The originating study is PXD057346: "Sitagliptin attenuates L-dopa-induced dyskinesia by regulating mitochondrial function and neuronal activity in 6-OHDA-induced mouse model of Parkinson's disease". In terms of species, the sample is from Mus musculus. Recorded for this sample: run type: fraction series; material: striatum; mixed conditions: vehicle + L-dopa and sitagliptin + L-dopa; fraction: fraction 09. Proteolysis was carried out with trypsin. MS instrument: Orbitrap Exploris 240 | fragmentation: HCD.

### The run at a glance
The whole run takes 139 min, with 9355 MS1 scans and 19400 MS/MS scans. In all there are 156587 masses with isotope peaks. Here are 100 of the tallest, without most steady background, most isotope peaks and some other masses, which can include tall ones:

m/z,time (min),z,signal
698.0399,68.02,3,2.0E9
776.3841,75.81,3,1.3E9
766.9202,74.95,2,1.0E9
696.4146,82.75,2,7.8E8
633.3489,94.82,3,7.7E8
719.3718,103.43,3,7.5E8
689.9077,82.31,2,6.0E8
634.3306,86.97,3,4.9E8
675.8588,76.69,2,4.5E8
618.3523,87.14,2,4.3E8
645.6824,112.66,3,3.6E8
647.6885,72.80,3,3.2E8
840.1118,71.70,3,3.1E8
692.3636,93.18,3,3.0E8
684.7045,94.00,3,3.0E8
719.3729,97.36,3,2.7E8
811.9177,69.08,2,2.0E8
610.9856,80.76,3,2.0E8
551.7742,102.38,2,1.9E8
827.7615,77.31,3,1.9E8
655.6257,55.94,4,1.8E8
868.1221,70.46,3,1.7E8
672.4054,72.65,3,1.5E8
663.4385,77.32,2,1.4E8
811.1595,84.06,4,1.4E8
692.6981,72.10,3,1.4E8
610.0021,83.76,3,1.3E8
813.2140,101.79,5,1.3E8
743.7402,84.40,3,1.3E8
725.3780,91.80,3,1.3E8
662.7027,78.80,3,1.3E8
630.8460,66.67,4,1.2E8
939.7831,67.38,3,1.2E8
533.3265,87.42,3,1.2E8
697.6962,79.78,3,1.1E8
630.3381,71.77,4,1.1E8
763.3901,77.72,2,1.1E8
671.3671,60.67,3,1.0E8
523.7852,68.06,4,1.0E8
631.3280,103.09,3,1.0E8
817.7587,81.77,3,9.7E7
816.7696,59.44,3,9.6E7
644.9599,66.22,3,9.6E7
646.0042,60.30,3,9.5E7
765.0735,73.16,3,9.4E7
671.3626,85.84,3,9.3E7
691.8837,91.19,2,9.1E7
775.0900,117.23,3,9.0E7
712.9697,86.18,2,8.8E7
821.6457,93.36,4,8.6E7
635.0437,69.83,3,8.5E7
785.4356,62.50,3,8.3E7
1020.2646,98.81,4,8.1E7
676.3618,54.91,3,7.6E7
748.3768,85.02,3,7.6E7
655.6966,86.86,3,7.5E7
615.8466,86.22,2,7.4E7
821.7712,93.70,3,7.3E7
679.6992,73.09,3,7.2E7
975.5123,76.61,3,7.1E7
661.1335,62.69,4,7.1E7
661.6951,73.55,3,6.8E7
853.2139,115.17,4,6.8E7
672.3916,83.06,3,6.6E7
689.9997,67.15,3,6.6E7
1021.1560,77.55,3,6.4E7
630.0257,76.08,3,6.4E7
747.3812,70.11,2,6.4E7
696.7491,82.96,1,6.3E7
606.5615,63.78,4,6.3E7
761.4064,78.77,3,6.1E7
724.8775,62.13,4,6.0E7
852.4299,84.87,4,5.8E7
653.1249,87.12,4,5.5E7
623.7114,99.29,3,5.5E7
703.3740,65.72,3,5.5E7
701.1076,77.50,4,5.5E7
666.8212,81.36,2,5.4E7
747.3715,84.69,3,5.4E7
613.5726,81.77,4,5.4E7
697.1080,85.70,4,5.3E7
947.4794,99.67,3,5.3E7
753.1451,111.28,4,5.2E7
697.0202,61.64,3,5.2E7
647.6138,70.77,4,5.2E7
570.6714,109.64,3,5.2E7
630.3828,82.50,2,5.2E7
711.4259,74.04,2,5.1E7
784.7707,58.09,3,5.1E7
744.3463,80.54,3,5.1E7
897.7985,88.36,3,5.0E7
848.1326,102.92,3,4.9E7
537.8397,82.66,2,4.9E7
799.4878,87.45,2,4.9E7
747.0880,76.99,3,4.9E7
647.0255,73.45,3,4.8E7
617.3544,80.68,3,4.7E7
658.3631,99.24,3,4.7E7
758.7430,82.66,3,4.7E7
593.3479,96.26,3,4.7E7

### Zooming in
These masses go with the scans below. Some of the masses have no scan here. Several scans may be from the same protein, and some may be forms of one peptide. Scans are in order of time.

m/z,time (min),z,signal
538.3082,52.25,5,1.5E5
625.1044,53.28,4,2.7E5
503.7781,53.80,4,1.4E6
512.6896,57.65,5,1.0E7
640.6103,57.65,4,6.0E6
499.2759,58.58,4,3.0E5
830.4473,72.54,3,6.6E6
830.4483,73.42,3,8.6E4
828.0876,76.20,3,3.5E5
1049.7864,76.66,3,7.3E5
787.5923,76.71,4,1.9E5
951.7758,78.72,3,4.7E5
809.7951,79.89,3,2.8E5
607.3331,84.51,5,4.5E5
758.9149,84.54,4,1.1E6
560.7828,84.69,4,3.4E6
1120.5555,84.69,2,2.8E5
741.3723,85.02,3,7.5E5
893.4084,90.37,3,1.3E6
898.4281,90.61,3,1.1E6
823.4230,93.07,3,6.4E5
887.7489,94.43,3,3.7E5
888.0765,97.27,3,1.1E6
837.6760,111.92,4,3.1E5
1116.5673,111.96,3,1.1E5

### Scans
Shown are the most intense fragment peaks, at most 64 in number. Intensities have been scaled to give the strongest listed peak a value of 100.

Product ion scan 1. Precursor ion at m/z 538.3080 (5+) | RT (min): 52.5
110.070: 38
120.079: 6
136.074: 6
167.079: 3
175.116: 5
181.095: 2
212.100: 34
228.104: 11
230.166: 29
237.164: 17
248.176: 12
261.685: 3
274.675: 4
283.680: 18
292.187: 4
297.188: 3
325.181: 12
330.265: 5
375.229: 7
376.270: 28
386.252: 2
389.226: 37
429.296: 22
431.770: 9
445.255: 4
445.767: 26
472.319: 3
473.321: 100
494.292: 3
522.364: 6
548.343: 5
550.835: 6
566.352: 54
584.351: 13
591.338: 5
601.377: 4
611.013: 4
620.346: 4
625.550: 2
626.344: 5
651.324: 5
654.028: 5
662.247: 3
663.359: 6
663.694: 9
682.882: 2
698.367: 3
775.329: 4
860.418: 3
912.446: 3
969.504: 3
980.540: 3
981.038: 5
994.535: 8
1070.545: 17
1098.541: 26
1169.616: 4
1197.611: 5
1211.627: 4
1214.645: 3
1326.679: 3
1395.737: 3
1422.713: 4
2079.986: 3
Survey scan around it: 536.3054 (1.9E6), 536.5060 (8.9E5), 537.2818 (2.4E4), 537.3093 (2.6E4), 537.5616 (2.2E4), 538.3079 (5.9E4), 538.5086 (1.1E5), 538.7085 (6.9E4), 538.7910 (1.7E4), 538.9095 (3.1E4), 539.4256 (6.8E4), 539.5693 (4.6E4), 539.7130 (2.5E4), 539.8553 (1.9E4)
Best match: K[TMT6plex]AHPNLPILIREC[Carbamidomethyl]SEVQPK[TMT6plex]
ID confidence: 60%
Other possibilities: [TMT6plex]-KAHPNLPILIREC[Carbamidomethyl]SEVQPK[TMT6plex] (35%)
From: NADH dehydrogenase [ubiquinone] 1 alpha subcomplex subunit 2 (Ndufa2, Q9CQ75)
Fragment assignments (first sequence):
H immonium	110.070
int. PN	212.100
whole tag	230.166
y_2(2+)	237.164
b_3-18(2+)	274.675
b_3(2+)	283.680
int. PNL	325.181
a_1	330.265
y_1	376.270
b_5(2+)	389.226
b_2	429.296
b_6(2+)	445.767
y_2	473.321
b_7(2+)	494.292
b_3-18	548.343
b_8(2+)	550.835
b_3	566.352
y_3-17	584.351
b_13(3+)	591.338
y_3	601.377
b_14(3+)	620.346
b_15(3+)	663.359
b_15(3+) M+1	663.694
b_15(2+)	994.535

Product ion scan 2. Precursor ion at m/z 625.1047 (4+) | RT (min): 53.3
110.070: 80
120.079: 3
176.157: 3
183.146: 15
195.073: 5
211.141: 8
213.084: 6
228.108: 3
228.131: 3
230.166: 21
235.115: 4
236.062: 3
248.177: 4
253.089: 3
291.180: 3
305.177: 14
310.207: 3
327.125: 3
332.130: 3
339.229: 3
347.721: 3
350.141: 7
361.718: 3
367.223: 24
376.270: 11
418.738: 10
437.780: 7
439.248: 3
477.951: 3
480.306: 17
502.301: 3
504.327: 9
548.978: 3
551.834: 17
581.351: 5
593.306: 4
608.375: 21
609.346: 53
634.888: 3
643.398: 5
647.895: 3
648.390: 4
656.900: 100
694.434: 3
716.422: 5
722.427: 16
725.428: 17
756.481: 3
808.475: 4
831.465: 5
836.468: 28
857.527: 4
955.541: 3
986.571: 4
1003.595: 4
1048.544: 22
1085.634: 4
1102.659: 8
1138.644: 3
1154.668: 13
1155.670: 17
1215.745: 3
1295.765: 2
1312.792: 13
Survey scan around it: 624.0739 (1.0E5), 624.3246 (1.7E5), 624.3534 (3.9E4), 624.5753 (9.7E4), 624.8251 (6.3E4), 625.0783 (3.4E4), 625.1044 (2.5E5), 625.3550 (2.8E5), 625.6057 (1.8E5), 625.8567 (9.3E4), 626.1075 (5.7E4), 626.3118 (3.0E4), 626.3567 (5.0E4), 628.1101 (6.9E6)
Best match: [TMT6plex]-HLEINPDHPIVETLRQK[TMT6plex]
ID confidence: 99%
From: Heat shock protein HSP 90-beta (Hsp90ab1, P11499)
Fragment assignments:
H immonium	110.070
int. PI-28	183.146
int. PI	211.141
int. PD	213.084
int. IN	228.131
whole tag	230.166
int. HP	235.115
int. DH	253.089
b_3(2+)	305.177
int. PIV	310.207
int. NPD	327.125
a_1	339.229
int. PDH	350.141
b_4(2+)	361.718
b_1	367.223
y_1	376.270
b_5(2+)	418.738
y_5(2+)	437.780
int. PIVE	439.248
b_2	480.306
y_6(2+)	502.301
y_2	504.327
y_7(2+)	551.834
a_3	581.351
b_8(2+)	593.306
y_8(2+)	608.375
b_3	609.346
y_3-17	643.398
y_9-18(2+)	647.895
y_9-17(2+)	648.390
y_9(2+)	656.900
a_4	694.434
y_10-18(2+)	716.422
b_4	722.427
y_10(2+)	725.428
y_4-17	756.481
a_5	808.475
y_12(2+)	831.465
b_5	836.468
y_5-17	857.527
y_6-17	986.571
y_6	1003.595
b_7	1048.544
y_7-17	1085.634
y_7	1102.659
y_8	1215.745
y_9-17	1295.765
y_9	1312.792

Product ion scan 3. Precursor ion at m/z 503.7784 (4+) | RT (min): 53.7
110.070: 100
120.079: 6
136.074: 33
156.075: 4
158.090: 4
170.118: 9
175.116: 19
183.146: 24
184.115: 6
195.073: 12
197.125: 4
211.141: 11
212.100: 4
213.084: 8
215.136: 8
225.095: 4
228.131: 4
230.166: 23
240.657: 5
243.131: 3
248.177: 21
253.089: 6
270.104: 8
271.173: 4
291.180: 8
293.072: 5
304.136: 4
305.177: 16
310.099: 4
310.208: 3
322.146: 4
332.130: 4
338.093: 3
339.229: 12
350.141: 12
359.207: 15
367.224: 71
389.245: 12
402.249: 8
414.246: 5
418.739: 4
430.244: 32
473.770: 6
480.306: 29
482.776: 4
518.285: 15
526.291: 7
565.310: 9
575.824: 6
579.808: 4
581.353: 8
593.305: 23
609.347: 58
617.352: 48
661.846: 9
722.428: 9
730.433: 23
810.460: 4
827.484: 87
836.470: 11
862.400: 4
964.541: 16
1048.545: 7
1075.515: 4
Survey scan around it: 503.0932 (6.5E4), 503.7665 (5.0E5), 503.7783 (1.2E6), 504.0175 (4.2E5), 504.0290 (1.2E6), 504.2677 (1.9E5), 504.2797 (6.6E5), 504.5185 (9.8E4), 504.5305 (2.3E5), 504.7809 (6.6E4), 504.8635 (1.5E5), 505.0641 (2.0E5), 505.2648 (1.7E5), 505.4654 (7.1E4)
Compared with scan 2, this peptide measures about 485.31 Da lighter. Shared peaks include that scan's b_2, b_3, b_3(2+), b_4, b_5, b_5(2+), b_7 and b_8(2+). Shifted by that mass, divided by the ion's charge: scan 2's y_6 to 518.285 (y_4 here), y_7 to 617.352 (y_5 here), y_8 to 730.433 (y_6 here), y_9 to 827.484 (y_7 here), y_9(2+) to 414.246 (y_7(2+) here).
Best match: [TMT6plex]-HLEINPDHPIVETLR
ID confidence: 99%
From: Heat shock protein HSP 90-beta (Hsp90ab1, P11499)
Fragment assignments:
H immonium	110.070
y_1-17	158.090
y_1	175.116
int. PI-28	183.146
b_1(2+)	184.115
int. TL-18	197.125
int. PI	211.141
int. NP	212.100
int. PD	213.084
int. TL	215.136
int. DH-28	225.095
int. IN	228.131
whole tag	230.166
b_2(2+)	240.657
int. LE	243.131
int. DH	253.089
y_2-17	271.173
b_3(2+)	305.177
int. PIV	310.208
a_1	339.229
int. PDH	350.141
b_1	367.224
y_3	389.245
y_7(2+)	414.246
b_5(2+)	418.739
y_8-18(2+)	473.770
b_2	480.306
y_8(2+)	482.776
y_4	518.285
y_10-18(2+)	579.808
a_3	581.353
b_8(2+)	593.305
b_3	609.347
y_5	617.352
b_4	722.428
y_6	730.433
y_7-17	810.460
y_7	827.484
b_5	836.470
y_8	964.541
b_7	1048.545

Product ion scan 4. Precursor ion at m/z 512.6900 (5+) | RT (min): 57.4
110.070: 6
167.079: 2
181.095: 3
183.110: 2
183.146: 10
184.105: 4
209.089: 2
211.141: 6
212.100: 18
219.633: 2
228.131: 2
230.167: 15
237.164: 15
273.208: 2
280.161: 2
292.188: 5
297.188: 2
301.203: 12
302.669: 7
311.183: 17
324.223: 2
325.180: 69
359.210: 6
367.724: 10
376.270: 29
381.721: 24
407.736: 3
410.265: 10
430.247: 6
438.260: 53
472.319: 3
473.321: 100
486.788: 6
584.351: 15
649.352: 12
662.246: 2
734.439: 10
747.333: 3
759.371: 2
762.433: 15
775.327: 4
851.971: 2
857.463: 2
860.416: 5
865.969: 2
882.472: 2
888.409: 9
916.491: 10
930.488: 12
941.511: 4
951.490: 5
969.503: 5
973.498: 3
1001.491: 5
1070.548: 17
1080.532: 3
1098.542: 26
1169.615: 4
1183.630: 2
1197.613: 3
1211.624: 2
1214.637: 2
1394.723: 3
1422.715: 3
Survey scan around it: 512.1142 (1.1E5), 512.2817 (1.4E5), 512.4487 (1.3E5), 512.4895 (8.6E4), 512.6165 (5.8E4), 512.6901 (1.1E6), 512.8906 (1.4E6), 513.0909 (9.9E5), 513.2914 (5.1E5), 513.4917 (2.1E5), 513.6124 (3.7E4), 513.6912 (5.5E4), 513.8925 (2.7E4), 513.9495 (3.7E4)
Best match: [TMT6plex]-AHPNLPILIREC[Carbamidomethyl]SEVQPK[TMT6plex]
ID confidence: 99%
From: NADH dehydrogenase [ubiquinone] 1 alpha subcomplex subunit 2 (Ndufa2, Q9CQ75)
Fragment assignments:
H immonium	110.070
int. LP-28	183.146
int. PN-28	184.105
int. LP	211.141
int. PN	212.100
b_2(2+)	219.633
int. NL	228.131
whole tag	230.167
y_2(2+)	237.164
a_1	273.208
b_1	301.203
int. LPI	324.223
b_4(2+)	325.180
y_1	376.270
b_5(2+)	381.721
a_2	410.265
b_6(2+)	430.247
b_2	438.260
y_2	473.321
b_7(2+)	486.788
y_3-17	584.351
b_4	649.352
a_5	734.439
b_5	762.433
b_13-17(2+)	857.463
b_13(2+)	865.969
b_14(2+)	930.488

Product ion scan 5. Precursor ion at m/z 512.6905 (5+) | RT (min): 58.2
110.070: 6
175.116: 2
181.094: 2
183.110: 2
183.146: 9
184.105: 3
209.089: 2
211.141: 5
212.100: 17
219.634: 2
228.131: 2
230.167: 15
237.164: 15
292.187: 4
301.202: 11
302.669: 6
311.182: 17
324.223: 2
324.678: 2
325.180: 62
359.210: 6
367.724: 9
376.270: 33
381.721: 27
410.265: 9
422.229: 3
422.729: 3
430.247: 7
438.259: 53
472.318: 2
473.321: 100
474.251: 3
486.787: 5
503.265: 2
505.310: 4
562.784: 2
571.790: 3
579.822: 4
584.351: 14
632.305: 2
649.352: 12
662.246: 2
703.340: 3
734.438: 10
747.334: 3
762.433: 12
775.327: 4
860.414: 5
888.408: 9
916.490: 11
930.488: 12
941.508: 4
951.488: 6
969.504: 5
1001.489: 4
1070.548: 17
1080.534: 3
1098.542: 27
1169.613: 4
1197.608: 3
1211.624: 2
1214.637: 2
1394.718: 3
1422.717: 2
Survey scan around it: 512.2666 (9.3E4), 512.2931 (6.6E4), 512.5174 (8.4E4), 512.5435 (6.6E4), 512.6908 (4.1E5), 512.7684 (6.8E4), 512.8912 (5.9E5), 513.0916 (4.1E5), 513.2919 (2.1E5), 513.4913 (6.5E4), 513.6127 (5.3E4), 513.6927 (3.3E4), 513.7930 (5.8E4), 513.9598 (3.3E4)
The same precursor as scan 4. Shared peaks include scan 4's b_5, b_5(2+), b_6(2+), b_7(2+), b_14(2+), y_1, y_2 and y_2(2+).
Best match: [TMT6plex]-AHPNLPILIREC[Carbamidomethyl]SEVQPK[TMT6plex]
ID confidence: 99%
From: NADH dehydrogenase [ubiquinone] 1 alpha subcomplex subunit 2 (Ndufa2, Q9CQ75)
Fragment assignments:
H immonium	110.070
int. LP-28	183.146
int. PN-28	184.105
int. LP	211.141
int. PN	212.100
b_2(2+)	219.634
int. NL	228.131
whole tag	230.167
y_2(2+)	237.164
b_1	301.202
int. LPI	324.223
b_4(2+)	325.180
y_1	376.270
b_5(2+)	381.721
a_2	410.265
b_6(2+)	430.247
b_2	438.259
y_2	473.321
b_7(2+)	486.787
y_3-17	584.351
b_4	649.352
a_5	734.438
b_5	762.433
b_14(2+)	930.488

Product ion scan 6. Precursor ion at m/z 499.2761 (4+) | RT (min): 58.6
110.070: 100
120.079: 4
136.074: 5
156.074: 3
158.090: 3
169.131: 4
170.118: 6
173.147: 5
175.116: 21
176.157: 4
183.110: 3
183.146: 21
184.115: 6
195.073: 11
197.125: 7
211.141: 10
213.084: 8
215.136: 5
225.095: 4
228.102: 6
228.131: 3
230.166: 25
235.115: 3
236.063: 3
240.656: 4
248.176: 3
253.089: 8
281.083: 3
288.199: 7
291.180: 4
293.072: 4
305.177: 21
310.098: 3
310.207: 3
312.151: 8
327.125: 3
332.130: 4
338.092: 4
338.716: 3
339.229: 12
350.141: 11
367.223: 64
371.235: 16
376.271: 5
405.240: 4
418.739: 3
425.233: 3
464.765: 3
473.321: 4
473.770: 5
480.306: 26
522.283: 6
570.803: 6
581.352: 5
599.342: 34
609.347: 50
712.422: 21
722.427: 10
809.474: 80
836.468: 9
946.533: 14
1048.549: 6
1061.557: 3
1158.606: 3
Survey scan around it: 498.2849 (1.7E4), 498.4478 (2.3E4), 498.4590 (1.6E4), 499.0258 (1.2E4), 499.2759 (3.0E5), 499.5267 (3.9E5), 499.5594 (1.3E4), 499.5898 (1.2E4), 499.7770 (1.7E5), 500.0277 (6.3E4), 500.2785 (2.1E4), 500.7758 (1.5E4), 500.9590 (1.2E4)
Against scan 3, the neutral mass is about 18.01 Da lighter. The peaks in common include that scan's b_2(2+), b_3, b_3(2+), b_4, b_5, b_5(2+), b_7 and y_1. Shifted by that mass, divided by the ion's charge: scan 3's y_3 to 371.235, y_5 to 599.342, y_6 to 712.422, y_7 to 809.474, y_7(2+) to 405.240.
Best match: [TMT6plex]-HLEINPDHPIVET[Dehydrated]LR
ID confidence: 90%
From: Heat shock protein HSP 90-beta (Hsp90ab1, P11499)
Fragment assignments:
H immonium	110.070
y_1-17	158.090
int. T[Dehydrated]L-28	169.131
y_1	175.116
int. PI-28	183.146
b_1(2+)	184.115
int. T[Dehydrated]L	197.125
int. PI	211.141
int. PD	213.084
int. DH-28	225.095
int. IN	228.131
whole tag	230.166
int. HP	235.115
b_2(2+)	240.656
int. DH	253.089
y_2	288.199
b_3(2+)	305.177
int. PIV	310.207
int. VET[Dehydrated]	312.151
int. NPD	327.125
a_1	339.229
int. PDH	350.141
b_1	367.223
y_3	371.235
y_7(2+)	405.240
b_5(2+)	418.739
int. IVET[Dehydrated]	425.233
y_8-18(2+)	464.765
y_8(2+)	473.770
b_2	480.306
int. PIVET[Dehydrated]	522.283
y_10-18(2+)	570.803
a_3	581.352
y_5	599.342
b_3	609.347
y_6	712.422
b_4	722.427
y_7	809.474
b_5	836.468
y_8	946.533
b_7	1048.549
y_9	1061.557
y_10	1158.606

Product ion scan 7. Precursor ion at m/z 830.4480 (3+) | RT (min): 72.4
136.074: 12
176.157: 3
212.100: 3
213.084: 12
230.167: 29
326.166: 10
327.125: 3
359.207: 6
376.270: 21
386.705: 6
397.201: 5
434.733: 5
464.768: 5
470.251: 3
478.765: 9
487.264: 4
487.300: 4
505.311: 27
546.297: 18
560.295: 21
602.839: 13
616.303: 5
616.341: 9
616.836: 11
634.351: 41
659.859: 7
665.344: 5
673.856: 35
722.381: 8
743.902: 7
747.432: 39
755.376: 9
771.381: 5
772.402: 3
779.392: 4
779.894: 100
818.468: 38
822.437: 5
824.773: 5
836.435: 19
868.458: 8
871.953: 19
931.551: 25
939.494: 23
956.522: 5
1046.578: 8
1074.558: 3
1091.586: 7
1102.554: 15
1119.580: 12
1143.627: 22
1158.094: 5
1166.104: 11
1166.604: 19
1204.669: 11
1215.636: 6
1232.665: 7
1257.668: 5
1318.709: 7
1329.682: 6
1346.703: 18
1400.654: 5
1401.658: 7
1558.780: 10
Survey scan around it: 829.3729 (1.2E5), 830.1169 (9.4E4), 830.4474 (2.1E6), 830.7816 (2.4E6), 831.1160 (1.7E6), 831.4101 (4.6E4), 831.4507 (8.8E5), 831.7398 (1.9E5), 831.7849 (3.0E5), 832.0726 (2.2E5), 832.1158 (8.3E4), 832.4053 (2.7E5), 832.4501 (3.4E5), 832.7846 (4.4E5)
Best match: [TMT6plex]-EQERLAYINPDLALEEK[TMT6plex]
ID confidence: 99%
From: Stress-induced-phosphoprotein 1 (Stip1, Q60864)
Fragment assignments:
Y immonium	136.074
int. NP	212.100
int. PD	213.084
whole tag	230.167
int. PDL	326.166
int. NPD	327.125
b_1	359.207
y_1	376.270
b_4(2+)	386.705
int. PDLA	397.201
b_5-17(2+)	434.733
b_6-17(2+)	470.251
b_6(2+)	478.765
b_2	487.264
y_2-18	487.300
y_2	505.311
b_7(2+)	560.295
b_3	616.303
y_3-18	616.341
b_8(2+)	616.836
y_3	634.351
b_9-17(2+)	665.344
b_9(2+)	673.856
b_10(2+)	722.381
y_4	747.432
b_4-17	755.376
b_11-17(2+)	771.381
b_4	772.402
b_11(2+)	779.894
y_5	818.468
parent-17(3+)	824.773
b_12(2+)	836.435
b_5-17	868.458
b_13(2+)	871.953
y_6	931.551
b_6-17	939.494
b_6	956.522
y_7	1046.578
a_7	1091.586
b_7-17	1102.554
b_7	1119.580
y_8	1143.627
a_8	1204.669
b_8-17	1215.636
b_8	1232.665
y_9	1257.668
a_9	1318.709
b_9-17	1329.682
b_9	1346.703
b_11	1558.780

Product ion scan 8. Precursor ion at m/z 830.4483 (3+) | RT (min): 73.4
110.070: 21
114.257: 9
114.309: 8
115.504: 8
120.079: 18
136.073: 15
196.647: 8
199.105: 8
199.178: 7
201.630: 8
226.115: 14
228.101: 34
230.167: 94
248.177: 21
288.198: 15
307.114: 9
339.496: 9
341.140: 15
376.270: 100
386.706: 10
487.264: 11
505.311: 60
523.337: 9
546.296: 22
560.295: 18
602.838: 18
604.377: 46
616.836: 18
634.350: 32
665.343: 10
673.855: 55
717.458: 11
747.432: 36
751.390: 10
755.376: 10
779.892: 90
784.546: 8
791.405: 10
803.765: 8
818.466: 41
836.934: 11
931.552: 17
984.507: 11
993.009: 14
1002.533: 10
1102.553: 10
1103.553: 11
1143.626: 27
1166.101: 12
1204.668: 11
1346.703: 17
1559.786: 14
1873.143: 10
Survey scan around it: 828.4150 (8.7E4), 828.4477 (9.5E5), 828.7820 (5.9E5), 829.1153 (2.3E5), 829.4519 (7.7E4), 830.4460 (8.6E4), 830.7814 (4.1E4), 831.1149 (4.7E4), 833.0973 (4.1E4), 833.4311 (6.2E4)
The same precursor as scan 7. Recurring here: that scan's b_11(2+), y_1, y_2, y_3, y_4, y_5, y_6 and y_8.
Best match: [TMT6plex]-EQERLAYINPDLALEEK[TMT6plex]
ID confidence: 99%
From: Stress-induced-phosphoprotein 1 (Stip1, Q60864)
Fragment assignments:
Y immonium	136.073
whole tag	230.167
y_1	376.270
b_4(2+)	386.706
b_2	487.264
y_2	505.311
b_7(2+)	560.295
b_8(2+)	616.836
y_3	634.350
b_9-17(2+)	665.343
b_9(2+)	673.855
y_4	747.432
b_4-17	755.376
b_11(2+)	779.892
y_5	818.466
y_6	931.552
b_15-17(2+)	984.507
b_15(2+)	993.009
b_7-17	1102.553
b_7-17 M+1	1103.553
y_8	1143.626
b_9	1346.703

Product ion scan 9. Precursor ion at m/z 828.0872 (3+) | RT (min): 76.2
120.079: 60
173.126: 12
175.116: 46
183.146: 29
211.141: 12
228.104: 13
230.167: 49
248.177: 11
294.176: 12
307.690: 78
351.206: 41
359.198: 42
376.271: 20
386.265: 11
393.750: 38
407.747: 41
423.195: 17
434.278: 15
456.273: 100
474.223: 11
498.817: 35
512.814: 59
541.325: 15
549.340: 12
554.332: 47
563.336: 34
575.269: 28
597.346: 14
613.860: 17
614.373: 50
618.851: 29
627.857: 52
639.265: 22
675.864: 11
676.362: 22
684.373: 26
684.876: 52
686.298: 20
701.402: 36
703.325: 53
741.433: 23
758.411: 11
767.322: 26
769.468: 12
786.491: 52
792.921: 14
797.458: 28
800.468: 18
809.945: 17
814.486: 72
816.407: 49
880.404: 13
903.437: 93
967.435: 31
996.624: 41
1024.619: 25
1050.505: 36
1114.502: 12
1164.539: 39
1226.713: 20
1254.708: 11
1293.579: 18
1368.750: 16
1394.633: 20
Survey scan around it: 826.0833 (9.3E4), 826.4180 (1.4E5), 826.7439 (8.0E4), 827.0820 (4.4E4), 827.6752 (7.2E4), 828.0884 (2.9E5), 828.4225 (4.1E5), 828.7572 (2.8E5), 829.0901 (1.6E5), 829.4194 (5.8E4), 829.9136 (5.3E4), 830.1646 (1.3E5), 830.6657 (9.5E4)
Best match: [TMT6plex]-RIDSLPLTENFSLQTDM[Oxidation]TR
ID confidence: 99%
From: Adenomatous polyposis coli protein (Apc, Q61315)
Fragment assignments:
F immonium	120.079
y_1	175.116
int. LP-28	183.146
int. LP	211.141
whole tag	230.167
b_3(2+)	307.690
b_4(2+)	351.206
y_3-64	359.198
b_1	386.265
b_5(2+)	407.747
y_3	423.195
b_6(2+)	456.273
y_4-64	474.223
b_7(2+)	512.814
b_8-18(2+)	554.332
b_8(2+)	563.336
y_5-64	575.269
b_3-17	597.346
b_3	614.373
b_9-18(2+)	618.851
b_9(2+)	627.857
y_5	639.265
b_10-17(2+)	676.362
b_4-17	684.373
b_10(2+)	684.876
b_4	701.402
y_6-64	703.325
b_11(2+)	758.411
y_6	767.322
a_5	786.491
b_12-18(2+)	792.921
b_5-17	797.458
b_5	814.486
y_7-64	816.407
y_7	880.404
y_8-64	903.437
y_8	967.435
a_7	996.624
b_7	1024.619
y_9-64	1050.505
y_9	1114.502
y_10-64	1164.539
a_9	1226.713
b_9	1254.708
y_11-64	1293.579
b_10	1368.750
y_12-64	1394.633

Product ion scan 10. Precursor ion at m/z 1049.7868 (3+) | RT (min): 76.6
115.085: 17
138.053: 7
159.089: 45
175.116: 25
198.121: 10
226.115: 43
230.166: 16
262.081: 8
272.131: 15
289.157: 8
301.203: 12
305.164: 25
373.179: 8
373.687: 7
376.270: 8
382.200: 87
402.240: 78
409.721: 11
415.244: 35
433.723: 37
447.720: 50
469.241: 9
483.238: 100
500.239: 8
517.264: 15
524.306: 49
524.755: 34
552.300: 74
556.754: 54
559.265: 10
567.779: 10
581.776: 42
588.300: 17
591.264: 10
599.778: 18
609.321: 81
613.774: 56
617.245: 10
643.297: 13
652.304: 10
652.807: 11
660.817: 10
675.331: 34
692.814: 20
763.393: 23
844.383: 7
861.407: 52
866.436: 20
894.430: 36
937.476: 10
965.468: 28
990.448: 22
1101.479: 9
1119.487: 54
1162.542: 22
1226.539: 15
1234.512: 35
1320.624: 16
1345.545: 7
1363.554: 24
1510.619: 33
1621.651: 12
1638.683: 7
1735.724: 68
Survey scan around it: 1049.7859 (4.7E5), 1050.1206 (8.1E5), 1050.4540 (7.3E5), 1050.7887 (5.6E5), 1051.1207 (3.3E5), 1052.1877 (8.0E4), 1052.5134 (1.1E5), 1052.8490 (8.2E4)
Best match: [TMT6plex]-ANHGPGMAM[Oxidation]NWPQFEDEEWSADLNR
ID confidence: 99%
From: Protein kinase C and casein kinase substrate in neurons 2 (Pacsin2, A0A338P6P7)
Fragment assignments:
W immonium	159.089
y_1	175.116
int. PQ-28	198.121
int. PQ	226.115
whole tag	230.166
int. M[Oxidation]N	262.081
y_2-17	272.131
y_2	289.157
b_1	301.203
b_4(2+)	305.164
int. PQF	373.179
b_6-17(2+)	373.687
b_6(2+)	382.200
y_3	402.240
b_2	415.244
b_7(2+)	447.720
b_8(2+)	483.238
y_4-17	500.239
y_4	517.264
a_3	524.306
b_3	552.300
b_9(2+)	556.754
y_5	588.300
b_4	609.321
b_10(2+)	613.774
int. PQFED	617.245
y_6	675.331
b_6	763.393
y_7-17	844.383
y_7	861.407
a_7	866.436
b_7	894.430
a_8	937.476
b_8	965.468
y_8	990.448
y_9-18	1101.479
y_9	1119.487
b_10-64	1162.542
b_10	1226.539
y_10	1234.512
y_11-18	1345.545
y_11	1363.554
y_12	1510.619
y_13-17	1621.651
y_13	1638.683
y_14	1735.724

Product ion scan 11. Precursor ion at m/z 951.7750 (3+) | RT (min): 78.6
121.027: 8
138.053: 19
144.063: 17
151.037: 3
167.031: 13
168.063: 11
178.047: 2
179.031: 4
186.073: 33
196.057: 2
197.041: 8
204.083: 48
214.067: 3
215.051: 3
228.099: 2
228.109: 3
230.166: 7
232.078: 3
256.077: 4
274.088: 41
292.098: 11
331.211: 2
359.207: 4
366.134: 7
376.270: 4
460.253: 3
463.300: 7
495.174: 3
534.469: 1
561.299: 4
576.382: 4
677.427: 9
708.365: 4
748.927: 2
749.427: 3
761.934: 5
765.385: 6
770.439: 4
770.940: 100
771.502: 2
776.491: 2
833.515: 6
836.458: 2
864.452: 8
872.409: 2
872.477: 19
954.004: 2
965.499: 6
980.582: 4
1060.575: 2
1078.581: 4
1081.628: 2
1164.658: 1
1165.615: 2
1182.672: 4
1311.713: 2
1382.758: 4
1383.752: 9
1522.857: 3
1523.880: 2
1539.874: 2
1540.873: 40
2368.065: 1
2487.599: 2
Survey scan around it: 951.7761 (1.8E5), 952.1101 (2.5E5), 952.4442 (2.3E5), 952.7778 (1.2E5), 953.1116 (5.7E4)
Best match: [TMT6plex]-ETTFGVTLSK[TMT6plex], carrying O-linked sugar of composition HexNAc2Hex2NeuAc2 (+1312.455 Da) at an undetermined site
ID confidence: 90%
From: Oligodendrocyte-myelin glycoprotein (Omg, Q63912)
Fragment assignments:
oxonium HexNAc fragment	138.053
oxonium HexNAc fragment	144.063
oxonium HexNAc-2H2O	168.063
oxonium HexNAc-H2O	186.073
oxonium HexNAc	204.083
whole tag	230.166
oxonium NeuAc-H2O	274.088
oxonium NeuAc	292.098
b_1	359.207
oxonium HexHexNAc	366.134
y_1	376.270
b_2	460.253
y_2	463.300
b_3	561.299
y_3	576.382
y_4	677.427
b_4	708.365
b_5	765.385
Y0(2+)	770.940
y_6	833.515
a_6	836.458
b_6	864.452
Y1(2+)	872.477
b_7	965.499
y_7	980.582
b_8-18	1060.575
b_8	1078.581
y_8	1081.628
b_9	1165.615
y_9	1182.672
Y0	1540.873

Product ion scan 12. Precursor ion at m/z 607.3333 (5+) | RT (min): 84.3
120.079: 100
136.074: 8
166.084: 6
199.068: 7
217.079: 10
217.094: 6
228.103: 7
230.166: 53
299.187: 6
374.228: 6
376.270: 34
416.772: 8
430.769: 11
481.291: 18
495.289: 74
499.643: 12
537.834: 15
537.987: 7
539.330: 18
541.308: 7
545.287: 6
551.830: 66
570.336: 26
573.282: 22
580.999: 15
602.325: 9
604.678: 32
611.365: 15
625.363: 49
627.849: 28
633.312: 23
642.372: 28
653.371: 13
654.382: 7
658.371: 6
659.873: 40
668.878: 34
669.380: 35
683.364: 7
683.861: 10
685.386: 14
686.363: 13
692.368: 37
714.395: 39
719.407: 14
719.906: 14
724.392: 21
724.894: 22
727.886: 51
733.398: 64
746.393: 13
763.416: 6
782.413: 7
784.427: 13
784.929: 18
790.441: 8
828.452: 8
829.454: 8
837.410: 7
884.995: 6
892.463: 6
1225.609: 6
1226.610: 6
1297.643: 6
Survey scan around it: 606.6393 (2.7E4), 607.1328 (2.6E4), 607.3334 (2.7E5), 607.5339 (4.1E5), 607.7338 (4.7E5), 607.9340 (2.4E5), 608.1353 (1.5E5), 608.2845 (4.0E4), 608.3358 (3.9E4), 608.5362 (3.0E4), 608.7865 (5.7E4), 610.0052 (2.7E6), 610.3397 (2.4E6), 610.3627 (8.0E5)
Best match: [TMT6plex]-K[TMT6plex]C[Carbamidomethyl]LELFSELAEDK[TMT6plex]ENYK[TMT6plex]
ID confidence: 99%
From: Heat shock protein HSP 90-beta (Hsp90ab1, P11499)
Fragment assignments:
F immonium	120.079
Y immonium	136.074
int. SE-18	199.068
int. SE	217.079
whole tag	230.166
b_2(2+)	374.228
y_1	376.270
b_3(2+)	430.769
b_4(2+)	495.289
y_2	539.330
b_5(2+)	551.830
y_5(2+)	570.336
int. EDK[TMT6plex]	602.325
b_6(2+)	625.363
y_6(2+)	627.849
y_3	653.371
b_7-18(2+)	659.873
b_7(2+)	668.878
b_7(2+) M+1	669.380
y_7-18(2+)	683.364
y_7-17(2+)	683.861
y_7(2+)	692.368
b_8-18(2+)	724.392
b_8-18(2+) M+1	724.894
y_8(2+)	727.886
b_8(2+)	733.398
y_4	782.413
y_9(2+)	784.427
y_9(2+) M+1	784.929
y_11(2+)	892.463

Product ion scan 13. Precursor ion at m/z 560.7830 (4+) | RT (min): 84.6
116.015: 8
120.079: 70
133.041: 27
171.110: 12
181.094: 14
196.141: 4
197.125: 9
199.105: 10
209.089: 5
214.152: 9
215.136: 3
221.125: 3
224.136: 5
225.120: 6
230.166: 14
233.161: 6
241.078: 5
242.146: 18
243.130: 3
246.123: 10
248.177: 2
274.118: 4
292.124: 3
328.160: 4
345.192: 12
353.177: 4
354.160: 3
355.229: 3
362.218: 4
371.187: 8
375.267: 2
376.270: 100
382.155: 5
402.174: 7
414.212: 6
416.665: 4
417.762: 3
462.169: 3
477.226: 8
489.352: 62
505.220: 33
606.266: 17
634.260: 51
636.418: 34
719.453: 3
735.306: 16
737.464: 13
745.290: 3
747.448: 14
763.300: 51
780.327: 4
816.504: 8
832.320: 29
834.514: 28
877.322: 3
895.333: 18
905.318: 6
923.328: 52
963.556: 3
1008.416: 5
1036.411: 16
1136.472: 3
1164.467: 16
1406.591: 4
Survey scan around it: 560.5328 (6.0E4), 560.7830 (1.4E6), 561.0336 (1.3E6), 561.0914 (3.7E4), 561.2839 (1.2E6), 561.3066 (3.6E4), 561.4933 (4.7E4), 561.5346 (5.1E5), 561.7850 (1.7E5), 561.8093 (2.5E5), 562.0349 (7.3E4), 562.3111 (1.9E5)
Best match: [TMT6plex]-DC[Carbamidomethyl]EEC[Carbamidomethyl]IQLEPTFIK[TMT6plex]
ID confidence: 99%
From: Stress-induced-phosphoprotein 1 (Stip1, Q60864)
Fragment assignments:
F immonium	120.079
C(cam) immonium	133.041
int. PT-28	171.110
int. PT-18	181.094
int. PT	199.105
int. IQ-28	214.152
int. LE-28	215.136
int. LE-18	225.120
whole tag	230.166
int. IQ	242.146
int. LE	243.130
int. C[Carbamidomethyl]I-28	246.123
int. C[Carbamidomethyl]I	274.118
b_1	345.192
int. QLE-18	353.177
int. IQL	355.229
int. QLE	371.187
y_1	376.270
int. C[Carbamidomethyl]IQ	402.174
y_5(2+)	417.762
a_2	477.226
y_2	489.352
b_2	505.220
a_3	606.266
b_3	634.260
y_3	636.418
y_4-18	719.453
a_4	735.306
y_4	737.464
b_4-18	745.290
b_4	763.300
y_5-18	816.504
y_5	834.514
a_5	895.333
b_5-18	905.318
b_5	923.328
y_6	963.556
a_6	1008.416
b_6	1036.411
a_7	1136.472
b_7	1164.467
b_9	1406.591

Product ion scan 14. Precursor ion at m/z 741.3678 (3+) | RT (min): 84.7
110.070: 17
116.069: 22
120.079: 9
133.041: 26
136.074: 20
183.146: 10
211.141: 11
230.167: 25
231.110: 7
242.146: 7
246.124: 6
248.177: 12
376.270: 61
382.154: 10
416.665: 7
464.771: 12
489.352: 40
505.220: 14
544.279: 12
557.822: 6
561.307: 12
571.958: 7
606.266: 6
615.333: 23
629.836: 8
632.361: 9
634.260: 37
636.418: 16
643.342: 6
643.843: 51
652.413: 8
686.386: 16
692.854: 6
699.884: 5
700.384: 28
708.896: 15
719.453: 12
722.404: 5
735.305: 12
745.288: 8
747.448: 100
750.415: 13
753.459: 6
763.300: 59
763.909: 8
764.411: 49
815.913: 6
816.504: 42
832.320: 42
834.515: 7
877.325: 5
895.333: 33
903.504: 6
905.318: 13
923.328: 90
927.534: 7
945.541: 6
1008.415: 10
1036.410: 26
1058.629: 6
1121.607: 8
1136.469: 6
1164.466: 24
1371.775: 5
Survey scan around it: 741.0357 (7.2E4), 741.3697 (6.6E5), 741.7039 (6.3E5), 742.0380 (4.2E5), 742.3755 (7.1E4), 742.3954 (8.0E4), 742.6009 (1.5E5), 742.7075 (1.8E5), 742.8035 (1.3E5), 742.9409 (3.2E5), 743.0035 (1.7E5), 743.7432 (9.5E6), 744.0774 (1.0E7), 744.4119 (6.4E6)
Compared with scan 13, the neutral mass is about 18.02 Da lighter. Recurring here: that scan's b_3, b_4, b_5, b_6, b_7, y_1, y_2 and y_3. Moved by the same mass: scan 13's y_4 to 719.453, y_5 to 816.504, y_6 to 945.541.
Best match: [TMT6plex]-DC[Carbamidomethyl]EEC[Carbamidomethyl]IQLEPT[Dehydrated]FIK[TMT6plex]
ID confidence: 90%
From: Stress-induced-phosphoprotein 1 (Stip1, Q60864)
Fragment assignments:
F immonium	120.079
C(cam) immonium	133.041
whole tag	230.167
int. T[Dehydrated]F	231.110
int. IQ	242.146
y_1	376.270
y_2	489.352
b_2	505.220
a_3	606.266
b_3	634.260
y_3	636.418
y_4	719.453
a_4	735.305
b_4-18	745.288
b_4	763.300
y_5	816.504
a_5	895.333
b_5-18	905.318
b_5	923.328
y_6-18	927.534
y_6	945.541
a_6	1008.415
b_6	1036.410
y_7	1058.629
a_7	1136.469
b_7	1164.466

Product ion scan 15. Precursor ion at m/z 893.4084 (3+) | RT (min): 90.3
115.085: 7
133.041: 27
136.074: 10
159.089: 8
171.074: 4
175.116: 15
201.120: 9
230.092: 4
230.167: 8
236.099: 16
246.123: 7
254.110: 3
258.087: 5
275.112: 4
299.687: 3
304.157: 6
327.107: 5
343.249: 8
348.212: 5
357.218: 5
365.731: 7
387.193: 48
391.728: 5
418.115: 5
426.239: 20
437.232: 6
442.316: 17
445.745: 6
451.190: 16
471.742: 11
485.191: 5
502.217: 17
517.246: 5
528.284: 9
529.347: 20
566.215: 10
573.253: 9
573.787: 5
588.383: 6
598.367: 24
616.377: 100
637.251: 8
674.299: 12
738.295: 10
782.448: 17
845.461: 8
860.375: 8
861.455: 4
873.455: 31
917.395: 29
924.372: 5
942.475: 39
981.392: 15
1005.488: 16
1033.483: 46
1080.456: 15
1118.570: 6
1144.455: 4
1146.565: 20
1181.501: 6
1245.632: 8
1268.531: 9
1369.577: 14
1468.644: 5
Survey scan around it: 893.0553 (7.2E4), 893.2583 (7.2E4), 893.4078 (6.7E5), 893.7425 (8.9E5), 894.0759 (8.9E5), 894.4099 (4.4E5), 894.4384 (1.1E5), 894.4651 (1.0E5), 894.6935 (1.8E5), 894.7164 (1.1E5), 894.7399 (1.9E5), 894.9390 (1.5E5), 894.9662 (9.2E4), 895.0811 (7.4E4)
Best match: [TMT6plex]-LVSSPC[Carbamidomethyl]C[Carbamidomethyl]IVTSTYGWTAN[Deamidated]M[Oxidation]ER
ID confidence: 99%
From: Heat shock protein HSP 90-beta (Hsp90ab1, P11499)
Fragment assignments:
C(cam) immonium	133.041
Y immonium	136.074
W immonium	159.089
y_1	175.116
int. VT	201.120
int. PC[Carbamidomethyl]-28	230.092
whole tag	230.167
int. PC[Carbamidomethyl]	258.087
y_2	304.157
b_1	343.249
y_3-64	387.193
int. PC[Carbamidomethyl]C[Carbamidomethyl]	418.115
b_2	442.316
y_3	451.190
y_4-64	502.217
b_3	529.347
y_4	566.215
y_5-64	573.253
a_4	588.383
b_4-18	598.367
b_4	616.377
y_5	637.251
y_6-64	674.299
y_6	738.295
a_6	845.461
y_7-64	860.375
b_6	873.455
y_8-64	917.395
y_7	924.372
y_8	981.392
a_7	1005.488
b_7	1033.483
y_9-64	1080.456
a_8	1118.570
y_9	1144.455
b_8	1146.565
y_10-64	1181.501
b_9	1245.632
y_11-64	1268.531
y_12-64	1369.577
y_13-64	1468.644

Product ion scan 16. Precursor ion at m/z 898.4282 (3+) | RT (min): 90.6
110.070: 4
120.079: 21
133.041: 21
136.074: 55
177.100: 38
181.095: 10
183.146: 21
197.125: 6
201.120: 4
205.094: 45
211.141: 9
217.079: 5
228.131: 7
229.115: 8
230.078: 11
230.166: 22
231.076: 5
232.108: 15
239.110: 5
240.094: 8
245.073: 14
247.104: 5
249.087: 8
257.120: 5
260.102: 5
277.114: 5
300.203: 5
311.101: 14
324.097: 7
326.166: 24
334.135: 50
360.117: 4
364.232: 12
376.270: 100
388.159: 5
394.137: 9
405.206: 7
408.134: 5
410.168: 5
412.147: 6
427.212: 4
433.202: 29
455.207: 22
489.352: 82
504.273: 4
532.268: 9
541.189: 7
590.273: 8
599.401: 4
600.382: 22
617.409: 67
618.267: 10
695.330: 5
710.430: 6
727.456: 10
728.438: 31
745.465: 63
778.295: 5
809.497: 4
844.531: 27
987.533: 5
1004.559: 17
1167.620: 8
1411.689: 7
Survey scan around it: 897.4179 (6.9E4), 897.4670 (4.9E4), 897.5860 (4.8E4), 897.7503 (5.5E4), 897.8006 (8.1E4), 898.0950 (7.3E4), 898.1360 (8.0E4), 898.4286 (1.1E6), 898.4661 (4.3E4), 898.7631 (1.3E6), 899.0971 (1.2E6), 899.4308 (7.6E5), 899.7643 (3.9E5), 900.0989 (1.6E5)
Best match: GFEVVYM[Oxidation]TEPIDEYC[Carbamidomethyl]VQQLK[TMT6plex]
ID confidence: 95%
From: Heat shock protein HSP 90-beta (Hsp90ab1, P11499)
Fragment assignments:
F immonium	120.079
C(cam) immonium	133.041
Y immonium	136.074
a_2	177.100
int. PI-28	183.146
int. EV-28	201.120
b_2	205.094
int. PI	211.141
int. DE-28	217.079
int. VQ	228.131
int. EV	229.115
whole tag	230.166
int. M[Oxidation]T-18	231.076
int. C[Carbamidomethyl]V-28	232.108
int. DE	245.073
int. M[Oxidation]T	249.087
int. QQ	257.120
int. C[Carbamidomethyl]V	260.102
int. FE	277.114
int. YM[Oxidation]	311.101
int. YC[Carbamidomethyl]	324.097
int. PID	326.166
b_3	334.135
y_1	376.270
int. C[Carbamidomethyl]VQ	388.159
int. YM[Oxidation]T-18	394.137
a_4	405.206
int. DEY	408.134
int. VYM[Oxidation]	410.168
int. YM[Oxidation]T	412.147
b_4	433.202
int. EPID	455.207
y_2	489.352
a_5	504.273
b_5	532.268
int. YM[Oxidation]TE	541.189
y_3-18	599.401
y_3-17	600.382
y_3	617.409
int. PIDEY	618.267
b_6	695.330
y_4-18	727.456
y_4-17	728.438
y_4	745.465
int. PIDEYC[Carbamidomethyl]	778.295
y_5	844.531
y_6-17	987.533
y_6	1004.559
y_7	1167.620
y_9	1411.689

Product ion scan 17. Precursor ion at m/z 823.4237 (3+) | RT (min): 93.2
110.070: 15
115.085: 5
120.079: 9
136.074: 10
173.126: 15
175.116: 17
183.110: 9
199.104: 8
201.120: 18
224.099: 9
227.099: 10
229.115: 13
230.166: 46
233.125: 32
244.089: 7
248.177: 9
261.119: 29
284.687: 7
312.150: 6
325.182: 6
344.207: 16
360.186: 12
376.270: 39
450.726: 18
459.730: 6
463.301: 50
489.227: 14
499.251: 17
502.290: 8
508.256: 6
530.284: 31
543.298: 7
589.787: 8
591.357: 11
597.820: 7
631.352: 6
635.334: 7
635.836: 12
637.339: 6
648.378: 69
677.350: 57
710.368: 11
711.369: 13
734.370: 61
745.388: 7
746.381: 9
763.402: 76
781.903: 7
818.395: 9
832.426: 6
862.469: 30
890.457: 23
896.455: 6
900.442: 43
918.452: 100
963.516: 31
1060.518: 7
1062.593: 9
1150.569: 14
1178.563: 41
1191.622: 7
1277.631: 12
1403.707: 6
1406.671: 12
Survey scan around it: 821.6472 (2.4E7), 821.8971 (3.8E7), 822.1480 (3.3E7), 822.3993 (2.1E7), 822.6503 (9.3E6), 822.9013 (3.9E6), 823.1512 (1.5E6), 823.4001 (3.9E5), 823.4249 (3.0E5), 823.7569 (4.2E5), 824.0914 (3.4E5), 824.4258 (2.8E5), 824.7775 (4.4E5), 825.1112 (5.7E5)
Best match: [TMT6plex]-NWFGPSPYVEVTVDGQSK[TMT6plex]
ID confidence: 99%
From: E3 ubiquitin-protein ligase Itchy (Itch, Q8C863)
Fragment assignments:
F immonium	120.079
Y immonium	136.074
int. VT-28	173.126
int. VT-18	183.110
int. VT	201.120
int. VE	229.115
whole tag	230.166
int. PY-28	233.125
int. PY	261.119
b_1	344.207
int. PYV	360.186
y_1	376.270
y_2	463.301
int. PYVE	489.227
a_2	502.290
b_2	530.284
y_3	591.357
y_4-17	631.352
y_10-17(2+)	637.339
y_4	648.378
b_3	677.350
b_4	734.370
y_5-18	745.388
y_5-17	746.381
y_5	763.402
y_6	862.469
a_6	890.457
y_15(2+)	896.455
b_6-18	900.442
b_6	918.452
y_7	963.516
a_8	1150.569
b_8	1178.563
y_9	1191.622
b_9	1277.631
b_10	1406.671

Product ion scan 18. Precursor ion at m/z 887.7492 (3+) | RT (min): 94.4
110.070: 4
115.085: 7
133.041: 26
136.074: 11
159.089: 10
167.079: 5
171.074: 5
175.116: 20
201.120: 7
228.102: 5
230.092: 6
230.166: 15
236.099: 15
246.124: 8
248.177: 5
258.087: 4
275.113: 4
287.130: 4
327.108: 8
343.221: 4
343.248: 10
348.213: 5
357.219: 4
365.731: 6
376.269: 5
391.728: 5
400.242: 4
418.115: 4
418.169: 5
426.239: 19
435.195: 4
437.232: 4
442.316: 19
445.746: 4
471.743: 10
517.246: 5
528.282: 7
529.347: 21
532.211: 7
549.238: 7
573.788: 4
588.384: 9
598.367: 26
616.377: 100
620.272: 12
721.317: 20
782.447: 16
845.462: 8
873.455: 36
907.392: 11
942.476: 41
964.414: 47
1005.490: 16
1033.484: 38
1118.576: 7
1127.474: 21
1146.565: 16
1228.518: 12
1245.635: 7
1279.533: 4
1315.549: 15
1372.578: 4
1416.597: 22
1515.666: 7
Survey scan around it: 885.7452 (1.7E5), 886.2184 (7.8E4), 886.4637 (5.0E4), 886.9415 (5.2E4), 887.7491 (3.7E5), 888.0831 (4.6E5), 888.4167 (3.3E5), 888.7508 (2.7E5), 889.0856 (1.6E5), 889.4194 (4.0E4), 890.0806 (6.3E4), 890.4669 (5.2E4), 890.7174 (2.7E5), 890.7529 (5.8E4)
Relative to scan 15, the neutral mass is about 16.98 Da lighter. The peaks in common include that scan's b_2, b_3, b_4, b_6, b_7, b_8, b_9 and y_1. Moved by the same mass: scan 15's y_4 to 549.238, y_5 to 620.272, y_6 to 721.317, y_7 to 907.392, y_8 to 964.414.
Best match: [TMT6plex]-LVSSPC[Carbamidomethyl]C[Carbamidomethyl]IVTSTYGWTANMER
ID confidence: 99%
From: Heat shock protein HSP 90-beta (Hsp90ab1, P11499)
Fragment assignments:
C(cam) immonium	133.041
Y immonium	136.074
W immonium	159.089
y_1	175.116
int. VT	201.120
int. PC[Carbamidomethyl]-28	230.092
whole tag	230.166
int. PC[Carbamidomethyl]	258.087
y_2-17	287.130
b_1	343.248
int. PC[Carbamidomethyl]C[Carbamidomethyl]	418.115
y_3-17	418.169
y_3	435.195
b_2	442.316
b_3	529.347
y_4-17	532.211
y_4	549.238
a_4	588.384
b_4-18	598.367
b_4	616.377
y_5	620.272
y_6	721.317
a_6	845.462
b_6	873.455
y_7	907.392
y_8	964.414
a_7	1005.490
b_7	1033.484
a_8	1118.576
y_9	1127.474
b_8	1146.565
y_10	1228.518
b_9	1245.635
y_11	1315.549
y_12	1416.597
y_13	1515.666

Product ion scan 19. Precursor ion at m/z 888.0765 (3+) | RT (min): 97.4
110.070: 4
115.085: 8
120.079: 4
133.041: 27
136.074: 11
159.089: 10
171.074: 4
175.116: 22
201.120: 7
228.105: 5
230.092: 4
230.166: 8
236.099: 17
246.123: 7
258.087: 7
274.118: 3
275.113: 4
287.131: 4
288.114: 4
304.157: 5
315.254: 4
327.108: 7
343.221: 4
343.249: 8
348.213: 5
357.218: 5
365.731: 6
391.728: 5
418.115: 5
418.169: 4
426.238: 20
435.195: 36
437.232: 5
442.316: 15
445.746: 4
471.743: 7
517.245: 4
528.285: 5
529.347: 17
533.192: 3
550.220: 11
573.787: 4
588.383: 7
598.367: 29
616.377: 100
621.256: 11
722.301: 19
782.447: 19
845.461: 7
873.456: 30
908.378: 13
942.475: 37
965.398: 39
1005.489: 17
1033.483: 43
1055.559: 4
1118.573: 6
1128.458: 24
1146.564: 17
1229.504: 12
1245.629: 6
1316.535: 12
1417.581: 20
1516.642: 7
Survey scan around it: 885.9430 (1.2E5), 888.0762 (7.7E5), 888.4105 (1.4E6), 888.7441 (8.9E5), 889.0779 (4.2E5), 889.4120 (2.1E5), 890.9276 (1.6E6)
Compared with scan 18, this peptide measures about 0.98 Da heavier. Shared peaks include that scan's b_3, b_4, b_6, b_7, b_8, b_9, y_1 and y_3. Moved by the same mass: scan 18's y_4 to 550.220, y_5 to 621.256, y_6 to 722.301, y_7 to 908.378, y_8 to 965.398.
Best match: [TMT6plex]-LVSSPC[Carbamidomethyl]C[Carbamidomethyl]IVTSTYGWTAN[Deamidated]MER
ID confidence: 99%
From: Heat shock protein HSP 90-beta (Hsp90ab1, P11499)
Fragment assignments:
C(cam) immonium	133.041
Y immonium	136.074
W immonium	159.089
y_1	175.116
int. VT	201.120
int. PC[Carbamidomethyl]-28	230.092
whole tag	230.166
int. C[Carbamidomethyl]I-28	246.123
int. PC[Carbamidomethyl]	258.087
int. C[Carbamidomethyl]I	274.118
y_2-17	287.131
int. TAN[Deamidated]	288.114
y_2	304.157
a_1	315.254
b_1	343.249
int. PC[Carbamidomethyl]C[Carbamidomethyl]	418.115
y_3-17	418.169
y_3	435.195
b_2	442.316
b_3	529.347
y_4-17	533.192
y_4	550.220
a_4	588.383
b_4-18	598.367
b_4	616.377
y_5	621.256
y_6	722.301
a_6	845.461
b_6	873.456
y_7	908.378
y_8	965.398
a_7	1005.489
b_7	1033.483
a_8	1118.573
y_9	1128.458
b_8	1146.564
y_10	1229.504
b_9	1245.629
y_11	1316.535
y_12	1417.581
y_13	1516.642

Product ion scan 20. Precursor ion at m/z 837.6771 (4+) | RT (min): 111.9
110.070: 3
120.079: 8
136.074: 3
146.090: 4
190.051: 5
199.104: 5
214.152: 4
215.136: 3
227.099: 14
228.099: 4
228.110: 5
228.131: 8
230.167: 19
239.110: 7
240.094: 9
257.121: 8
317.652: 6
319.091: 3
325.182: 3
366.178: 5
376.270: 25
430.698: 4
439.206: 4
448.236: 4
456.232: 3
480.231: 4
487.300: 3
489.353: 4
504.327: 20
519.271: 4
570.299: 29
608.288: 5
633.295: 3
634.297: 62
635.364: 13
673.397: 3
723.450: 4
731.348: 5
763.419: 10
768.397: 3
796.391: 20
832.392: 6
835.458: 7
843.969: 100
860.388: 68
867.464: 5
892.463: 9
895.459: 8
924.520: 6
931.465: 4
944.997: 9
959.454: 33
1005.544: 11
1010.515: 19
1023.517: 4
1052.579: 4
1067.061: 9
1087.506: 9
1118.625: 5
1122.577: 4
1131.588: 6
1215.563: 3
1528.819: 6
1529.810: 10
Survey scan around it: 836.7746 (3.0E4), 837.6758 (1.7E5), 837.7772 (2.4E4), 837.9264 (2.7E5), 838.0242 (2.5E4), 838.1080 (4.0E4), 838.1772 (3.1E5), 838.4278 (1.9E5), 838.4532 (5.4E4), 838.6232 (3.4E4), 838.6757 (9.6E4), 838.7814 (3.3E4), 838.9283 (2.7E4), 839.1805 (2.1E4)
Best match: [TMT6plex]-AM[Oxidation]ADPEVQQIMSDPAMRLILEQMQK[TMT6plex]
ID confidence: 99%
From: Stress-induced-phosphoprotein 1 (Stip1, Q60864)
Fragment assignments:
int. PE-28	199.104
int. PE	227.099
int. VQ	228.131
whole tag	230.167
int. QQ	257.121
y_1	376.270
b_2	448.236
int. PAMR	456.232
y_2-17	487.300
y_2	504.327
b_3	519.271
b_4-64	570.299
b_4	634.297
y_3	635.364
b_5	731.348
y_4	763.419
b_6-64	796.391
a_6	832.392
y_12-17(2+)	835.458
y_12(2+)	843.969
b_6	860.388
y_5	892.463
b_7-64	895.459
a_7	931.465
y_14(2+)	944.997
b_7	959.454
y_6	1005.544
y_15(2+)	1010.515
b_8-64	1023.517
y_16(2+)	1067.061
b_8	1087.506
y_7	1118.625
y_17-17(2+)	1122.577
b_9	1215.563

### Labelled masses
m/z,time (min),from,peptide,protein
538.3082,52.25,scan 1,K[TMT6plex]AHPNLPILIREC[Carbamidomethyl]SEVQPK[TMT6plex] (site uncertain),Ndufa2
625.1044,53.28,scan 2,[TMT6plex]-HLEINPDHPIVETLRQK[TMT6plex],Hsp90ab1
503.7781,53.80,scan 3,[TMT6plex]-HLEINPDHPIVETLR,Hsp90ab1
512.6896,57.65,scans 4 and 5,[TMT6plex]-AHPNLPILIREC[Carbamidomethyl]SEVQPK[TMT6plex],Ndufa2
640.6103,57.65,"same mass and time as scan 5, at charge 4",[TMT6plex]-AHPNLPILIREC[Carbamidomethyl]SEVQPK[TMT6plex],Ndufa2
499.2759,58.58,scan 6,[TMT6plex]-HLEINPDHPIVET[Dehydrated]LR,Hsp90ab1
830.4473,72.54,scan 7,[TMT6plex]-EQERLAYINPDLALEEK[TMT6plex],Stip1
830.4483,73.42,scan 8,[TMT6plex]-EQERLAYINPDLALEEK[TMT6plex],Stip1
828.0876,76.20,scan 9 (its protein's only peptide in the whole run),[TMT6plex]-RIDSLPLTENFSLQTDM[Oxidation]TR,Apc (rests on one peptide)
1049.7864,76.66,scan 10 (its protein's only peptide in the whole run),[TMT6plex]-ANHGPGMAM[Oxidation]NWPQFEDEEWSADLNR,Pacsin2 (rests on one peptide)
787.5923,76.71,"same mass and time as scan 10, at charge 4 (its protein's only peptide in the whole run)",[TMT6plex]-ANHGPGMAM[Oxidation]NWPQFEDEEWSADLNR,Pacsin2 (rests on one peptide)
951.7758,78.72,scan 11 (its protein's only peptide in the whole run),"[TMT6plex]-ETTFGVTLSK[TMT6plex] plus O-linked sugar of composition HexNAc2Hex2NeuAc2 (+1312.455 Da), site not determined",Omg (rests on one peptide)
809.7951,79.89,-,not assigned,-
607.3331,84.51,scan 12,[TMT6plex]-K[TMT6plex]C[Carbamidomethyl]LELFSELAEDK[TMT6plex]ENYK[TMT6plex],Hsp90ab1
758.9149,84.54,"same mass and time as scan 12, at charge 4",[TMT6plex]-K[TMT6plex]C[Carbamidomethyl]LELFSELAEDK[TMT6plex]ENYK[TMT6plex],Hsp90ab1
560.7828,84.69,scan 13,[TMT6plex]-DC[Carbamidomethyl]EEC[Carbamidomethyl]IQLEPTFIK[TMT6plex],Stip1
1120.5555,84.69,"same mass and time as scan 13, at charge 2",[TMT6plex]-DC[Carbamidomethyl]EEC[Carbamidomethyl]IQLEPTFIK[TMT6plex],Stip1
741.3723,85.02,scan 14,[TMT6plex]-DC[Carbamidomethyl]EEC[Carbamidomethyl]IQLEPT[Dehydrated]FIK[TMT6plex],Stip1
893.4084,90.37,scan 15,[TMT6plex]-LVSSPC[Carbamidomethyl]C[Carbamidomethyl]IVTSTYGWTAN[Deamidated]M[Oxidation]ER,Hsp90ab1
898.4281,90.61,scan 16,GFEVVYM[Oxidation]TEPIDEYC[Carbamidomethyl]VQQLK[TMT6plex],Hsp90ab1
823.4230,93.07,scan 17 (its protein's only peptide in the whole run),[TMT6plex]-NWFGPSPYVEVTVDGQSK[TMT6plex],Itch (rests on one peptide)
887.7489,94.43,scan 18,[TMT6plex]-LVSSPC[Carbamidomethyl]C[Carbamidomethyl]IVTSTYGWTANMER,Hsp90ab1
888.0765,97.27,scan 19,[TMT6plex]-LVSSPC[Carbamidomethyl]C[Carbamidomethyl]IVTSTYGWTAN[Deamidated]MER,Hsp90ab1
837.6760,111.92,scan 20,[TMT6plex]-AM[Oxidation]ADPEVQQIMSDPAMRLILEQMQK[TMT6plex],Stip1
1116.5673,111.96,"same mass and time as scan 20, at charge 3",[TMT6plex]-AM[Oxidation]ADPEVQQIMSDPAMRLILEQMQK[TMT6plex],Stip1

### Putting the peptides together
- Scans 1, 4 and 5: 2 peptides of NADH dehydrogenase [ubiquinone] 1 alpha subcomplex subunit 2 (Ndufa2, Q9CQ75). These scans cover residues 46-64 of its 99 residues.
- Scans 2, 3, 6, 12, 15, 16, 18 and 19: 5 peptides of Heat shock protein HSP 90-beta (Hsp90ab1, P11499). These scans cover residues 411-427, 507-526, 584-604 and 625-641 of its 724 residues.
- Scans 7, 8, 13, 14 and 20: 3 peptides of Stress-induced-phosphoprotein 1 (Stip1, Q60864). These scans cover residues 348-364, 416-429 and 489-513 of its 543 residues.